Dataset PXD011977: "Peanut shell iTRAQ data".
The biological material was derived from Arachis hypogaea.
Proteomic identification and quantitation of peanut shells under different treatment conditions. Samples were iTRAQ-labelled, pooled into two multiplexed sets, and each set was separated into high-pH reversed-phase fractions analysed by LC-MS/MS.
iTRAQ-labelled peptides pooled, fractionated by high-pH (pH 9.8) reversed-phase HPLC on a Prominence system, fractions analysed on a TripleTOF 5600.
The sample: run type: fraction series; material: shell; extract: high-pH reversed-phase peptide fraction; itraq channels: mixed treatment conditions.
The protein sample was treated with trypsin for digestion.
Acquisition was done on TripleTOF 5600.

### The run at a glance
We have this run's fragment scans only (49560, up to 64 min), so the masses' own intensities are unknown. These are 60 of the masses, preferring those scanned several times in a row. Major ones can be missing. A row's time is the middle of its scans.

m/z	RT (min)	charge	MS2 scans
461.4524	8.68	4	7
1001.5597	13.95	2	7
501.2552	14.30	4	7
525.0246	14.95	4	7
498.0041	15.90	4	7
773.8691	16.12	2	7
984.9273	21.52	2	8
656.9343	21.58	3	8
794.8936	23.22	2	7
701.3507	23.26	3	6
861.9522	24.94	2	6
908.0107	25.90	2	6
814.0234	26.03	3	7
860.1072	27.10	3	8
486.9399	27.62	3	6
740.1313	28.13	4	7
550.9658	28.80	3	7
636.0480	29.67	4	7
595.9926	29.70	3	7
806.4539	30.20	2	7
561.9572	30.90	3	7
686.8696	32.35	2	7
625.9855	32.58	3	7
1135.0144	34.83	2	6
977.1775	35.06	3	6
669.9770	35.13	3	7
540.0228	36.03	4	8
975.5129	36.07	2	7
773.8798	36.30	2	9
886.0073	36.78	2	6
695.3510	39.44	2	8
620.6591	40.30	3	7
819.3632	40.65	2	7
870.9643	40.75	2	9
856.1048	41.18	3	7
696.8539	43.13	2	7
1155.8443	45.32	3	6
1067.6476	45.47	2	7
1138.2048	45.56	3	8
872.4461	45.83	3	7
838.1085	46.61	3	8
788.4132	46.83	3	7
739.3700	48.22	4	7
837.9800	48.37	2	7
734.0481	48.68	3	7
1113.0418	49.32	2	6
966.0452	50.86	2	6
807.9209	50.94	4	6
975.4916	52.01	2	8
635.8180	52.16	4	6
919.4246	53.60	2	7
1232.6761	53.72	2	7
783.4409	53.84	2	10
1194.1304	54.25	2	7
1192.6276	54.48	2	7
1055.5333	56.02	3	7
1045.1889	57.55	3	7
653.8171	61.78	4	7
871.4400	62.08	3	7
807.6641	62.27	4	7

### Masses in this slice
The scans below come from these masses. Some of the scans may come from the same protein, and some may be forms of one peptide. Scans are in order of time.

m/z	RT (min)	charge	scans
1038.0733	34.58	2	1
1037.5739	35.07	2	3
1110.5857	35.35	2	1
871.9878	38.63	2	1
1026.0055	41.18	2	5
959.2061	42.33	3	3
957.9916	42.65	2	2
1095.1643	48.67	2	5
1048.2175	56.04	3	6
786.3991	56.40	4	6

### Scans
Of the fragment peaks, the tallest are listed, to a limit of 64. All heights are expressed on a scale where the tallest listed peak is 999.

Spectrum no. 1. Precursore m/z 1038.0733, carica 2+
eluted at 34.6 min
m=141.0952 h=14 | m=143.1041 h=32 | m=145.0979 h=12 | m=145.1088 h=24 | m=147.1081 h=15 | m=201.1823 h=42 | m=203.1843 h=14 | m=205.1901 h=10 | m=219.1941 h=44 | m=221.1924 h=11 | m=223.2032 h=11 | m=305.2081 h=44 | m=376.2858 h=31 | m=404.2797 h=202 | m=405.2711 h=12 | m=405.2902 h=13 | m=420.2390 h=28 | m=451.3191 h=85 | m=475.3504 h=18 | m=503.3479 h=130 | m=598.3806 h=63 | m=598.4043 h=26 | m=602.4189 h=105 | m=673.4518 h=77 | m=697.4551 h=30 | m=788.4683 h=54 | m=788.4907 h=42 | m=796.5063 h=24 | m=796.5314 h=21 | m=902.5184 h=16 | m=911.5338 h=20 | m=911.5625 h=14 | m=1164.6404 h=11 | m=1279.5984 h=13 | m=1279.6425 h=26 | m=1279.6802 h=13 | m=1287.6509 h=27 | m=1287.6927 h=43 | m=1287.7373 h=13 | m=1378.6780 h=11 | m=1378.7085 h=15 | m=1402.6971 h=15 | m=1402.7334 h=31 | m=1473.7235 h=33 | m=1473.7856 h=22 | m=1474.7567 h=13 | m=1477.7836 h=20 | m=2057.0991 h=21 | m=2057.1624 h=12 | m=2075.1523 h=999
Candidates, best first:
#1 [iTRAQ8plex]-VVVAN[Deamidated]NFDDVVFK[iTRAQ8plex]: firm
Assignments:
* 305.21 = intact tag
* 376.29 = a1
* 404.28 = b1
* 405.29 = b1 M+1
* 451.32 = y1
* 475.35 = a2
* 503.35 = b2
* 598.38 = y2
* 602.42 = b3
* 673.45 = b4
* 697.46 = y3
* 788.49 = b5
* 796.53 = y4
* 902.52 = b6
* 911.56 = y5
* 1164.64 = b8
* 1279.64 = b9
* 1287.69 = y8
* 1378.71 = b10
* 1402.73 = y9
* 1473.72 = y10
* 1477.78 = b11
* 2075.15 = precursor

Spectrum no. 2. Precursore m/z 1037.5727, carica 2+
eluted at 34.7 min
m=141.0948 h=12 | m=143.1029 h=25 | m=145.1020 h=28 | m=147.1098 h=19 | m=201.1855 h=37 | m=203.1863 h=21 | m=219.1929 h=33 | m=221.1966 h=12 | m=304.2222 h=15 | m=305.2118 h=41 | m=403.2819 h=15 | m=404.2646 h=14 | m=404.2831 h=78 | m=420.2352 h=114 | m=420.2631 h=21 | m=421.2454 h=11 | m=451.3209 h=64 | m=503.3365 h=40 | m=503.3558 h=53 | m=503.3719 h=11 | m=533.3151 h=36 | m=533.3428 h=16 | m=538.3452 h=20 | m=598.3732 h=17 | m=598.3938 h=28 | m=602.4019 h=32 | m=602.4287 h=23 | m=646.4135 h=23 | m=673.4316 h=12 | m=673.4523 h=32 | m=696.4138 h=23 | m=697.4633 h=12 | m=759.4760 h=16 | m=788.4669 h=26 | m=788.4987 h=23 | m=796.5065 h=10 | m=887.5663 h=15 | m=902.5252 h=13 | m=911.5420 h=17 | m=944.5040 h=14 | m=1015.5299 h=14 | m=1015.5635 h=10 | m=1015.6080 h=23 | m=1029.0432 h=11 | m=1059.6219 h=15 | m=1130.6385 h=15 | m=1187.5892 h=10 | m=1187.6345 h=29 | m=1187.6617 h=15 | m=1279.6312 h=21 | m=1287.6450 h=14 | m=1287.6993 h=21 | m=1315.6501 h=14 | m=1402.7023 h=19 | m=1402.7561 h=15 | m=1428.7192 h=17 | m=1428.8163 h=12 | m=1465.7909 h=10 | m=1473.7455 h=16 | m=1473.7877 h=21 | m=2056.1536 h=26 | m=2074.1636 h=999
Relative to scan 1, this peptide measures about 1.00 Da lighter. Shared peaks include that scan's b2, b3, b4, y1, y2, y3, y5 and y8.
Candidates, best first:
#1 [iTRAQ8plex]-VVVANNFDDVVFK[iTRAQ8plex]: good
Assignments:
* 305.21 = intact tag
* 404.28 = b1
* 451.32 = y1
* 503.36 = b2
* 598.39 = y2
* 602.43 = b3
* 673.45 = b4
* 697.46 = y3
* 796.51 = y4
* 911.54 = y5
* 1287.70 = y8

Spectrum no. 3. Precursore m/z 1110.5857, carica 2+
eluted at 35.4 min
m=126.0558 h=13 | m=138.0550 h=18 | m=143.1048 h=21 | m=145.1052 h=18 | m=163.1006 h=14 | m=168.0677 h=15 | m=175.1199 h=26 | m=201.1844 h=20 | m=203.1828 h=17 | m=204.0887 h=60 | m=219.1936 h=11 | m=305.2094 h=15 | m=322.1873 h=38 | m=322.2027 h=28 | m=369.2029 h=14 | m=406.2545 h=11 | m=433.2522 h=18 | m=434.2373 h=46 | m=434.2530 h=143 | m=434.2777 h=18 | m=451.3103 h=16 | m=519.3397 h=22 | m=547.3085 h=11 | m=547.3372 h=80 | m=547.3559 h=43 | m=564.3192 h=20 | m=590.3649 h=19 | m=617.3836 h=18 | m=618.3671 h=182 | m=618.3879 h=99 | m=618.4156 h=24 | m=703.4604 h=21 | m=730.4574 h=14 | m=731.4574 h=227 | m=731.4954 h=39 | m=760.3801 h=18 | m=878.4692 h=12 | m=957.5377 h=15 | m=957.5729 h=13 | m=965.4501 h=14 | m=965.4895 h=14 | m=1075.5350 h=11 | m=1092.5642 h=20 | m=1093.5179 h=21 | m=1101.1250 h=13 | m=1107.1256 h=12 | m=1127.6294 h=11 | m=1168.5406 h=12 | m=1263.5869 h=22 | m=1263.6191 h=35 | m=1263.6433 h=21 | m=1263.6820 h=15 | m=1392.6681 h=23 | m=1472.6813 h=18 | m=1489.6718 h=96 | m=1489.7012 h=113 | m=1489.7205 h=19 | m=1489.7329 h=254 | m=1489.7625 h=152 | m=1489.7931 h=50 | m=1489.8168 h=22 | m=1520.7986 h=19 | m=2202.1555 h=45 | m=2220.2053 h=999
Candidates, best first:
#1 [iTRAQ8plex]-ELALPEGIQSGQEIEFR: firm
Assignments:
* 175.12 = y1
* 305.21 = intact tag
* 322.19 = y2
* 406.25 = a1
* 434.25 = b1
* 519.34 = a2
* 547.31 = y4-17
* 547.34 = b2
* 564.32 = y4
* 590.36 = a3
* 618.37 = b3
* 703.46 = a4
* 731.46 = b4
* 878.47 = y7
* 957.57 = b6
* 965.45 = y8
* 1075.54 = y9-18
* 1093.52 = y9
* 1127.63 = b8
* 1263.64 = y11
* 1392.67 = y12
* 1472.68 = y13-17
* 1489.73 = y13

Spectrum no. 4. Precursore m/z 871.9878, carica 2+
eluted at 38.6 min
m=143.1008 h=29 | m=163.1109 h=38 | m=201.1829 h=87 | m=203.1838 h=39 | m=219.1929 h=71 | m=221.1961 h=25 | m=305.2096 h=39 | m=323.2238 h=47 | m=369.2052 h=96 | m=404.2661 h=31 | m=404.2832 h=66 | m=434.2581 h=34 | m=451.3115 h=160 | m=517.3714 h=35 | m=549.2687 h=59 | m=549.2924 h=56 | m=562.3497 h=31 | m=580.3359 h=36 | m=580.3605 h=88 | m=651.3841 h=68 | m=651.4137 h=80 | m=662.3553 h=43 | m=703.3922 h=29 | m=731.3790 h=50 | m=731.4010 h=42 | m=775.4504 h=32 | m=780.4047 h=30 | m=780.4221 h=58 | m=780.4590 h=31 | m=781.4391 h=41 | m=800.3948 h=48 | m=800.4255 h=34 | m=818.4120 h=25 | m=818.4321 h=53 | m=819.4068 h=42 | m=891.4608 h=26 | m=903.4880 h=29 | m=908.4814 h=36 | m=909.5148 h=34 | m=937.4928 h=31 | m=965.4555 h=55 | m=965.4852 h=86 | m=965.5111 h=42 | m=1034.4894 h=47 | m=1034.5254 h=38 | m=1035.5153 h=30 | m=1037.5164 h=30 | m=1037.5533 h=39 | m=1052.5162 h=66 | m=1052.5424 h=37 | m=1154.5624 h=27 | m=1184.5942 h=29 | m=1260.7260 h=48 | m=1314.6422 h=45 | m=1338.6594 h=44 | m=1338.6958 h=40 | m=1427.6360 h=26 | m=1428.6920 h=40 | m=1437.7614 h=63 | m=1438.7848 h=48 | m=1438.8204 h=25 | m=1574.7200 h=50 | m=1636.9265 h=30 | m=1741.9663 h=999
Candidates, best first:
#1 [iTRAQ8plex]-EDIIQFIEK[iTRAQ8plex]: good
Assignments:
* 305.21 = intact tag
* 434.26 = b1
* 451.31 = y1
* 549.29 = b2
* 562.35 = y2-18
* 580.36 = y2
* 662.36 = b3
* 775.45 = b4
* 903.49 = b5

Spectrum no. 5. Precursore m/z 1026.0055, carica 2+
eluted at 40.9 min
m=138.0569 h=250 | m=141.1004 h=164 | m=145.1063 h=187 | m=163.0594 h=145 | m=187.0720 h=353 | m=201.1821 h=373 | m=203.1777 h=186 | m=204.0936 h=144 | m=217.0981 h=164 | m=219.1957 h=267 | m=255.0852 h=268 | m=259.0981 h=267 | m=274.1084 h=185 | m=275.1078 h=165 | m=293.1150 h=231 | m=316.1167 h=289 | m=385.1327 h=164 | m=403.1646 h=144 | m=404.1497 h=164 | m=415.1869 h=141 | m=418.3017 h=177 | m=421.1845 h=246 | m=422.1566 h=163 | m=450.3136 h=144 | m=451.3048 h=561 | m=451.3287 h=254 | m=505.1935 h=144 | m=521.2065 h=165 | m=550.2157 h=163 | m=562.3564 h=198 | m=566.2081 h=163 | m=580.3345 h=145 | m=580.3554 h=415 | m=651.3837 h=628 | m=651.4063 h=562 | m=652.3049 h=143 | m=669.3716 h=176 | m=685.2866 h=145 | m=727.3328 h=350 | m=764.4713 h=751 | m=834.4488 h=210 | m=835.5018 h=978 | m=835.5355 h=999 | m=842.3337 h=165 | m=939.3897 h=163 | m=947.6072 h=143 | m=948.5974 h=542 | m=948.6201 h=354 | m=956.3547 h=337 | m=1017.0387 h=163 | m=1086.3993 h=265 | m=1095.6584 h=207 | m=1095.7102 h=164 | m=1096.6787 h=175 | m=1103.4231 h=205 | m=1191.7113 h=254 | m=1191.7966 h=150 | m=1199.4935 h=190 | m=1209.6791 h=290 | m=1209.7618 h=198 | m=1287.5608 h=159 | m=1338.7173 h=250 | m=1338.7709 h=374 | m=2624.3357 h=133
Candidates, best first:
#1 FSGEEYENFIALAEK[iTRAQ8plex]: firm
Assignments:
* 187.07 = GE internal
* 217.10 = b2-18
* 259.10 = EE internal
* 274.11 = b3-18
* 275.11 = EY-18 internal
* 293.12 = EY internal
* 316.12 = GEE internal
* 403.16 = b4-18
* 404.15 = EEY-18 internal
* 421.18 = b4
* 422.16 = EEY internal
* 451.33 = y1
* 550.22 = b5
* 562.36 = y2-18
* 580.36 = y2
* 651.41 = y3
* 764.47 = y4
* 835.54 = y5
* 842.33 = b7
* 948.60 = y6
* 956.35 = b8
* 1017.04 = precursor-18^2+
* 1086.40 = b9-17
* 1095.66 = y7
* 1096.68 = y7 M+1
* 1103.42 = b9
* 1191.71 = y8-18
* 1199.49 = b10-17
* 1209.68 = y8
* 1287.56 = b11
* 1338.77 = y9

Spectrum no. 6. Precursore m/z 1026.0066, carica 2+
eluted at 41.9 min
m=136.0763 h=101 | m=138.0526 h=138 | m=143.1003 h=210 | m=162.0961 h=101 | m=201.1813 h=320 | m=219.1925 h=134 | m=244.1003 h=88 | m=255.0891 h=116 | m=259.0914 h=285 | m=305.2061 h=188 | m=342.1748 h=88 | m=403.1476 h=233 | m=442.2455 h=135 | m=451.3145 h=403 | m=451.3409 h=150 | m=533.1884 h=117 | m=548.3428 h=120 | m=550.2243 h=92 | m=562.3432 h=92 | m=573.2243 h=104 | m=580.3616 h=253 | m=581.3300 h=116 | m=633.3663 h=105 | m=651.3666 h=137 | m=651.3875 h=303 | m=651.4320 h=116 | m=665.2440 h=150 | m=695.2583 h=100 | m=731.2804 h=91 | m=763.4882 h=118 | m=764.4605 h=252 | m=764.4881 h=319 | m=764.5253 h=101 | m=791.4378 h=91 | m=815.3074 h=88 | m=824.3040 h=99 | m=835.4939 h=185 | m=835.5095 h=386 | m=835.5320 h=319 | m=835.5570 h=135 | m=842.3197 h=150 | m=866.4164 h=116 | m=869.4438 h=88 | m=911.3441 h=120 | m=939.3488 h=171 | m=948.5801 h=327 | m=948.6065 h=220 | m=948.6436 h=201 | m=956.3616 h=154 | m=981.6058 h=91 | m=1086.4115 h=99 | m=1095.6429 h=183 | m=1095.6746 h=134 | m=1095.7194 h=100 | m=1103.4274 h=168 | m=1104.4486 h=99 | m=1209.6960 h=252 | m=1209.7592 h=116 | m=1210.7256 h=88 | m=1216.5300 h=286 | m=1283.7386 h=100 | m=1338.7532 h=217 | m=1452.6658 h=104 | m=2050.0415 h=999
The same precursor as scan 5. The peaks in common include scan 5's b8, b9, y2, y4, y6, y7, y8 and y9.
Candidates, best first:
#1 FSGEEYENFIALAEK[iTRAQ8plex]: firm
Assignments:
* 136.08 = imm Y
* 403.15 = b4-18
* 451.31 = y1
* 548.34 = y7^2+
* 550.22 = b5
* 562.34 = y2-18
* 580.36 = y2
* 633.37 = y3-18
* 651.39 = y3
* 695.26 = b6-18
* 764.49 = y4
* 824.30 = b7-18
* 835.51 = y5
* 842.32 = b7
* 939.35 = b8-17
* 948.61 = y6
* 956.36 = b8
* 1086.41 = b9-17
* 1095.67 = y7
* 1103.43 = b9
* 1104.45 = b9 M+1
* 1209.70 = y8
* 1216.53 = b10
* 1338.75 = y9

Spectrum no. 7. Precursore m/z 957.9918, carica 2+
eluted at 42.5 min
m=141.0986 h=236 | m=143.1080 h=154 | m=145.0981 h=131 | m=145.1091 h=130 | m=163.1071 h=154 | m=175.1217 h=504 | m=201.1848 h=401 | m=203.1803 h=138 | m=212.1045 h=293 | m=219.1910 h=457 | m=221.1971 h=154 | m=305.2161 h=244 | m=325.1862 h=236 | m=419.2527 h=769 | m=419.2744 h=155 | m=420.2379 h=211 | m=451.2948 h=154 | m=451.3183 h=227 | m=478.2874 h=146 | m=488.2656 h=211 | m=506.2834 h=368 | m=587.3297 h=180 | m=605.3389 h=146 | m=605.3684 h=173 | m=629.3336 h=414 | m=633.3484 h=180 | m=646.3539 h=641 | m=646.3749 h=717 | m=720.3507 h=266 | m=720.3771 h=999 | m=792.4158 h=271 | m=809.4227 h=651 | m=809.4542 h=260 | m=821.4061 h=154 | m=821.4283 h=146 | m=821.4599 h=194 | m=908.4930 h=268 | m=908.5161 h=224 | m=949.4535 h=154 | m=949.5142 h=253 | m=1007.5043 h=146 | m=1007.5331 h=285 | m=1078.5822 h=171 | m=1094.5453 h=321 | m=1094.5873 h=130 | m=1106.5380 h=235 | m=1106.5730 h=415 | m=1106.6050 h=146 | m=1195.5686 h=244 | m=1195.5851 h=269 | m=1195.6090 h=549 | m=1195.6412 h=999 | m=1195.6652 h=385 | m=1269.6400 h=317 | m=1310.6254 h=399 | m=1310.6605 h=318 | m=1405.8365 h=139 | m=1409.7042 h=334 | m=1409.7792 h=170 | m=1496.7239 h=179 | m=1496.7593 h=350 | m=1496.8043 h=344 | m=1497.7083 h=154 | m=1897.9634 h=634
Candidates, best first:
#1 [iTRAQ8plex]-NSVDTWVYPNLFR: firm
Assignments:
* 175.12 = y1
* 212.10 = PN internal
* 305.22 = intact tag
* 325.19 = PNL internal
* 419.25 = b1
* 478.29 = a2
* 488.27 = b2-18
* 506.28 = b2
* 587.33 = b3-18
* 605.37 = b3
* 629.33 = y5-17
* 646.37 = y5
* 720.38 = b4
* 792.42 = y6-17
* 809.42 = y6
* 821.43 = b5
* 908.49 = y7
* 949.51 = precursor-17^2+
* 1007.50 = b6
* 1078.58 = a7
* 1094.59 = y8
* 1106.57 = b7
* 1195.64 = y9
* 1269.64 = b8
* 1310.66 = y10
* 1409.70 = y11
* 1496.76 = y12

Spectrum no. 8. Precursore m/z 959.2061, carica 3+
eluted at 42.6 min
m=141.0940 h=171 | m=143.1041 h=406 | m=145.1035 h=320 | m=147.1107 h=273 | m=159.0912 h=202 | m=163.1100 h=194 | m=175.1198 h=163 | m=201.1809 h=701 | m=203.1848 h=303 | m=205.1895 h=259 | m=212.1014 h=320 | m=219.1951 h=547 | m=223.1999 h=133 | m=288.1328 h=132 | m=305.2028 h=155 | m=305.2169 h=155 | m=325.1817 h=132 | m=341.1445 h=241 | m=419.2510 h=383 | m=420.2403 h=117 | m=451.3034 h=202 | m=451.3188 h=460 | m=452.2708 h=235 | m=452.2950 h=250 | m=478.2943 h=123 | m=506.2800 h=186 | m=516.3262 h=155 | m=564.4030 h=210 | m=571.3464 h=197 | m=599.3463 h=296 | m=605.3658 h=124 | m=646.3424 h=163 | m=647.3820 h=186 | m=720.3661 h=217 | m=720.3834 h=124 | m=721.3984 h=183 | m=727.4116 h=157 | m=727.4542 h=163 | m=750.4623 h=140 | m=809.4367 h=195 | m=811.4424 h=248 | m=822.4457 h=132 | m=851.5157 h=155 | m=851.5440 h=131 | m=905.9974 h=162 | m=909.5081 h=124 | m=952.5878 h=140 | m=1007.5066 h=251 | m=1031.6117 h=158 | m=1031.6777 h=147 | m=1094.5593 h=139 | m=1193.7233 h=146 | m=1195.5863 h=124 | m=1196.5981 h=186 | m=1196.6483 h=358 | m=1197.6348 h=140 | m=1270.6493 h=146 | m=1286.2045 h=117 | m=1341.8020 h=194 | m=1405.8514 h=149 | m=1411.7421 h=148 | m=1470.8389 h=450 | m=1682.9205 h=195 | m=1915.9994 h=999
Candidates, best first:
#1 [iTRAQ8plex]-FFK[iTRAQ8plex]PNVEPDQLTTWLK[iTRAQ8plex]: firm
Assignments:
* 159.09 = imm W
* 305.22 = intact tag
* 341.14 = PDQ internal
* 451.32 = y1
* 452.27 = b1
* 516.33 = b3^2+
* 564.40 = y2
* 571.35 = a2
* 599.35 = b2
* 646.34 = y8-17^2+
* 727.41 = b7-17^2+
* 750.46 = y3
* 851.52 = y4
* 906.00 = b10^2+
* 952.59 = y5
* 1031.68 = b3
* 1193.72 = y7
* 1341.80 = b6
* 1405.85 = y9
* 1470.84 = b7
* 1682.92 = b9
Further peaks fit a co-eluting peptide: [iTRAQ8plex]-NSVDTWVYPNLFR, 2+, precursor 957.99. Ions: y1 175.12, b2 506.28, b4 720.38, y6 809.44, b6 1007.51, y8 1094.56

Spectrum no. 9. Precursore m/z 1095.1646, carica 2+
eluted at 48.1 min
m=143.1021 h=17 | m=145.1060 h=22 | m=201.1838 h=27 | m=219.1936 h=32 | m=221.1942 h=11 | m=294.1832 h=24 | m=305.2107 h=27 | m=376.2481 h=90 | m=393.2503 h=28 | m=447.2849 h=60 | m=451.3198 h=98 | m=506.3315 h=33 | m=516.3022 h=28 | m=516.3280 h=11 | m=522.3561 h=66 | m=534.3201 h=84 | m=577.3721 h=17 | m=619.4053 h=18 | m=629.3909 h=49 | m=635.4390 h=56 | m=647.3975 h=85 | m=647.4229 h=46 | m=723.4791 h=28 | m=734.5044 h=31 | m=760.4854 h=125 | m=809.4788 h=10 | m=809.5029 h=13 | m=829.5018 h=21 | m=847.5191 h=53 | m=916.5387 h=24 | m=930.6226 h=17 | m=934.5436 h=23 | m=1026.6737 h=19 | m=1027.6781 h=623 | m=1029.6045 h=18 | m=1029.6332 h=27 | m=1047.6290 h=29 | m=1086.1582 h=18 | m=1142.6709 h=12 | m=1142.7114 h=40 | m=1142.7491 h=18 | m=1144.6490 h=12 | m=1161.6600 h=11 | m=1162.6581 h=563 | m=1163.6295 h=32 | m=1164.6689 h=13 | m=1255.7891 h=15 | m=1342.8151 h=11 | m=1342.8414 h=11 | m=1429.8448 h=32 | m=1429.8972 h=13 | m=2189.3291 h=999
Candidates, best first:
#1 [iTRAQ8plex]-AASILSSLDPPVVLAK[iTRAQ8plex]: firm
Assignments:
* 294.18 = PPV internal
* 305.21 = intact tag
* 376.25 = b1
* 393.25 = PPVV internal
* 447.28 = b2
* 451.32 = y1
* 506.33 = a3
* 516.30 = b3-18
* 522.36 = y2
* 534.32 = b3
* 577.37 = PPVVLA internal
* 619.41 = y9-18^2+
* 629.39 = b4-18
* 635.44 = y3
* 647.40 = b4
* 734.50 = y4
* 760.49 = b5
* 829.50 = b6-18
* 847.52 = b6
* 916.54 = b7-18
* 930.62 = y6
* 934.54 = b7
* 1027.68 = y7
* 1029.63 = b8-18
* 1047.63 = b8
* 1086.16 = precursor-18^2+
* 1142.71 = y8
* 1144.65 = b9-18
* 1162.66 = b9
* 1255.79 = y9
* 1342.82 = y10
* 1429.84 = y11
* 2189.33 = precursor

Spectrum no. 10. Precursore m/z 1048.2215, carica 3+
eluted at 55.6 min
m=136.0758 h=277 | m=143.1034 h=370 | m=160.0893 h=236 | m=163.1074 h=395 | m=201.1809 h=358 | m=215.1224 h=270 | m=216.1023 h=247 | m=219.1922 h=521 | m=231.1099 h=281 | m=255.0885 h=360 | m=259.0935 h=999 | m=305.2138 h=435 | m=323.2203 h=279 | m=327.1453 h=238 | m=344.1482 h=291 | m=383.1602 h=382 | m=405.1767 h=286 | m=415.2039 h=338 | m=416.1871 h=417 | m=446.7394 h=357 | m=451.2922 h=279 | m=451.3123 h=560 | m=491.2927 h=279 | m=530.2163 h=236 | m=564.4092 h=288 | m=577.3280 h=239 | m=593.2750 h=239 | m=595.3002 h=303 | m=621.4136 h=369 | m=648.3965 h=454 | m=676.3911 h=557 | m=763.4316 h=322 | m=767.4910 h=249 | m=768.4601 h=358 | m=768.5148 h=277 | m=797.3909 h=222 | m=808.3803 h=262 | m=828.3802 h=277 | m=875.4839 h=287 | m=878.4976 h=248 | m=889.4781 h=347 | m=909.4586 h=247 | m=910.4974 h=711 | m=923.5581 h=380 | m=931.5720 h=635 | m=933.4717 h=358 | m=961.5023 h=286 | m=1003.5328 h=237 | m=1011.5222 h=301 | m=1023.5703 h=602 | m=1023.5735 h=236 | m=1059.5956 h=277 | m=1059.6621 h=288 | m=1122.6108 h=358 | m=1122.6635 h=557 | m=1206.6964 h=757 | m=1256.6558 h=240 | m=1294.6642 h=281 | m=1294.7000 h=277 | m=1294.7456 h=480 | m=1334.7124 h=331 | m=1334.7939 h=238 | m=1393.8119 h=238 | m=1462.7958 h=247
Candidates, best first:
#1 [iTRAQ8plex]-SQGVSFLVGDVEASQGAFQYFGLK[iTRAQ8plex]: firm
Assignments:
* 136.08 = imm Y
* 305.21 = intact tag
* 344.15 = DVE internal
* 451.31 = y1
* 564.41 = y2
* 577.33 = b3
* 621.41 = y3
* 648.40 = a4
* 676.39 = b4
* 763.43 = b5
* 768.51 = y4
* 875.48 = y13^2+
* 910.50 = b6
* 931.57 = y5
* 1023.57 = b7
* 1059.60 = y6
* 1122.66 = b8
* 1206.70 = y7
* 1294.70 = b10
* 1334.71 = y9
* 1393.81 = b11
* 1462.80 = y10

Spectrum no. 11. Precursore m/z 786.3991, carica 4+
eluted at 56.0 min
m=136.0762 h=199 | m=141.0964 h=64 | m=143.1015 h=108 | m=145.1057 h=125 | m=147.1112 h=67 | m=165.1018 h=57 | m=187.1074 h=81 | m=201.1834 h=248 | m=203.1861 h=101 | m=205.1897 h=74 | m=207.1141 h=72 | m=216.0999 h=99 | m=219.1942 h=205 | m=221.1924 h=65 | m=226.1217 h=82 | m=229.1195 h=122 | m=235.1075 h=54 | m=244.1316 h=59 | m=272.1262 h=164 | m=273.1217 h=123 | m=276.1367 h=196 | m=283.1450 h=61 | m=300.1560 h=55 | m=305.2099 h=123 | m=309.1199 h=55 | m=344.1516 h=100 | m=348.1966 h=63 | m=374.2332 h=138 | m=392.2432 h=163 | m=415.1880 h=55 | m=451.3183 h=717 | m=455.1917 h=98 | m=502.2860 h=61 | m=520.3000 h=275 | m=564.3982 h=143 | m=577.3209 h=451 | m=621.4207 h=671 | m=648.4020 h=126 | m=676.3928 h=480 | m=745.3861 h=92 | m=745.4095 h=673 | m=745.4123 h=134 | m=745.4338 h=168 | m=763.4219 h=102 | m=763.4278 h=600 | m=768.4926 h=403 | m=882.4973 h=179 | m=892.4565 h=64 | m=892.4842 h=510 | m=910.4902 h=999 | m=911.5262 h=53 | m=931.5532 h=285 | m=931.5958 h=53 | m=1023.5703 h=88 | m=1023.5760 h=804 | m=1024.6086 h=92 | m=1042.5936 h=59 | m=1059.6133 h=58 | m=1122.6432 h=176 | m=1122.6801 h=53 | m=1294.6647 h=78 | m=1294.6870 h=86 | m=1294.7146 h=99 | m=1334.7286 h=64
Same neutral mass as scan 10, at another charge and at about the same time. Recurring here: scan 10's b8, b10, y1, y2, y3, y5, y6 and y9.
Candidates, best first:
#1 [iTRAQ8plex]-SQGVSFLVGDVEASQGAFQYFGLK[iTRAQ8plex]: firm
Assignments:
* 136.08 = imm Y
* 187.11 = VS internal
* 207.11 = SF-28 internal
* 216.10 = SQ internal
* 226.12 = GVS-18 internal
* 229.12 = VE internal
* 235.11 = SF internal
* 244.13 = GVS internal
* 272.13 = VGD internal
* 273.12 = SQG internal
* 276.14 = FQ internal
* 300.16 = VEA internal
* 305.21 = intact tag
* 344.15 = ASQG internal
* 348.20 = SFL internal
* 392.24 = b1
* 415.19 = DVEA internal
* 451.32 = y1
* 502.29 = b2-18
* 520.30 = b2
* 564.40 = y2
* 577.32 = b3
* 621.42 = y3
* 648.40 = a4
* 676.39 = b4
* 745.41 = b5-18
* 763.43 = b5
* 768.49 = y4
* 882.50 = a6
* 892.48 = b6-18
* 910.49 = b6
* 931.55 = y5
* 1023.58 = b7
* 1042.59 = y6-17
* 1059.61 = y6
* 1122.64 = b8
* 1294.69 = b10
* 1334.73 = y9

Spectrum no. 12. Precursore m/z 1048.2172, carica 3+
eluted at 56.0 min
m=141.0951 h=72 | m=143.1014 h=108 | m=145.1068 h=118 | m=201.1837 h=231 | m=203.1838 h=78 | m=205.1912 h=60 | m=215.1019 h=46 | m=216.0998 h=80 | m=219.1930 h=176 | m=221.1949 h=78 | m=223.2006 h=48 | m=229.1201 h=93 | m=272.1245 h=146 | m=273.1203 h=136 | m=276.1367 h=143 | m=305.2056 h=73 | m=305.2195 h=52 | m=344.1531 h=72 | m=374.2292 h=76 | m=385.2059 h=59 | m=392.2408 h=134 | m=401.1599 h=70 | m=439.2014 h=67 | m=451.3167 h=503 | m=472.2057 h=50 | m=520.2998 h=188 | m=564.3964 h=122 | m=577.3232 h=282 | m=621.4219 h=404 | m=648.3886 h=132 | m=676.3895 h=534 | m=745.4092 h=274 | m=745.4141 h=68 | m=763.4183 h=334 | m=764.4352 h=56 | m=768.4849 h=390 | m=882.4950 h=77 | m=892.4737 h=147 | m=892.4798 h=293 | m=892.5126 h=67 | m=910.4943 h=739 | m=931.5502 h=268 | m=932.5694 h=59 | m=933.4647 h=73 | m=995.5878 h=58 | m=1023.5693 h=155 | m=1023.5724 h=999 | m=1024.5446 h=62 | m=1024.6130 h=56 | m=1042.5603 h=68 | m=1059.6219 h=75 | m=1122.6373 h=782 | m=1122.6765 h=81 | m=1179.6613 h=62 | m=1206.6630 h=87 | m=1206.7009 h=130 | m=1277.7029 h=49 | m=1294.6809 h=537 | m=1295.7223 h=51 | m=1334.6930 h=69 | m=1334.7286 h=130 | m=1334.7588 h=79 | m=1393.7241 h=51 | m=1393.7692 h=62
The same precursor as scan 10 and at about the same time. Shared peaks include that scan's b6, b7, b10, y1, y2, y3, y7 and y9.
Candidates, best first:
#1 [iTRAQ8plex]-SQGVSFLVGDVEASQGAFQYFGLK[iTRAQ8plex]: firm
Assignments:
* 215.10 = DV internal
* 216.10 = SQ internal
* 229.12 = VE internal
* 272.12 = VGD internal
* 273.12 = SQG internal
* 276.14 = FQ internal
* 305.21 = intact tag
* 344.15 = ASQG internal
* 385.21 = LVGD internal
* 392.24 = b1
* 401.16 = GDVE internal
* 439.20 = FQY internal
* 451.32 = y1
* 520.30 = b2
* 564.40 = y2
* 577.32 = b3
* 621.42 = y3
* 648.39 = a4
* 676.39 = b4
* 745.41 = b5-18
* 763.42 = b5
* 768.48 = y4
* 882.50 = a6
* 892.48 = b6-18
* 910.49 = b6
* 931.55 = y5
* 932.57 = y5 M+1
* 995.59 = a7
* 1023.57 = b7
* 1042.56 = precursor-17^3+
* 1059.62 = y6
* 1122.64 = b8
* 1179.66 = b9
* 1206.70 = y7
* 1277.70 = y8
* 1294.68 = b10
* 1334.73 = y9
* 1393.77 = b11

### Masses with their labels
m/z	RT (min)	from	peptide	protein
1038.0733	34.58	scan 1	[iTRAQ8plex]-VVVAN[Deamidated]NFDDVVFK[iTRAQ8plex]	Protein disulfide-isomerase (A0A445C9Y8)
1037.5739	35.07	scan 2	[iTRAQ8plex]-VVVANNFDDVVFK[iTRAQ8plex]	Protein disulfide-isomerase (A0A445C9Y8)
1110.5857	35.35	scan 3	[iTRAQ8plex]-ELALPEGIQSGQEIEFR	4-alpha-glucanotransferase (A0A444YQ95)
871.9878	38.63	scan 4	[iTRAQ8plex]-EDIIQFIEK[iTRAQ8plex]	Protein disulfide-isomerase (A0A445C9Y8)
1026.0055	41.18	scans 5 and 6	FSGEEYENFIALAEK[iTRAQ8plex]	Protein disulfide-isomerase (A0A445C9Y8)
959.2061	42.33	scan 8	[iTRAQ8plex]-FFK[iTRAQ8plex]PNVEPDQLTTWLK[iTRAQ8plex]	Protein disulfide-isomerase (A0A445C9Y8)
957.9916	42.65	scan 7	[iTRAQ8plex]-NSVDTWVYPNLFR	4-alpha-glucanotransferase (A0A444YQ95)
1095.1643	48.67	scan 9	[iTRAQ8plex]-AASILSSLDPPVVLAK[iTRAQ8plex]	Protein disulfide-isomerase (A0A445C9Y8)
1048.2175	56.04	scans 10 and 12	[iTRAQ8plex]-SQGVSFLVGDVEASQGAFQYFGLK[iTRAQ8plex]	Protein disulfide-isomerase (A0A445C9Y8)
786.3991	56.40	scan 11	[iTRAQ8plex]-SQGVSFLVGDVEASQGAFQYFGLK[iTRAQ8plex]	Protein disulfide-isomerase (A0A445C9Y8)

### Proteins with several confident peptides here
- Scans 1, 2, 4, 5, 6, 8, 9, 10, 11 and 12: 6 peptides of Protein disulfide-isomerase (Ahy_A07g033739, A0A445C9Y8). These scans cover residues 76-91, 175-189, 301-324, 341-356, 382-394 and 475-483 of its 509 residues.
- Scans 3 and 7: 2 peptides of 4-alpha-glucanotransferase (Ahy_B06g083622, A0A444YQ95). These scans cover residues 95-111 and 476-488 of its 942 residues.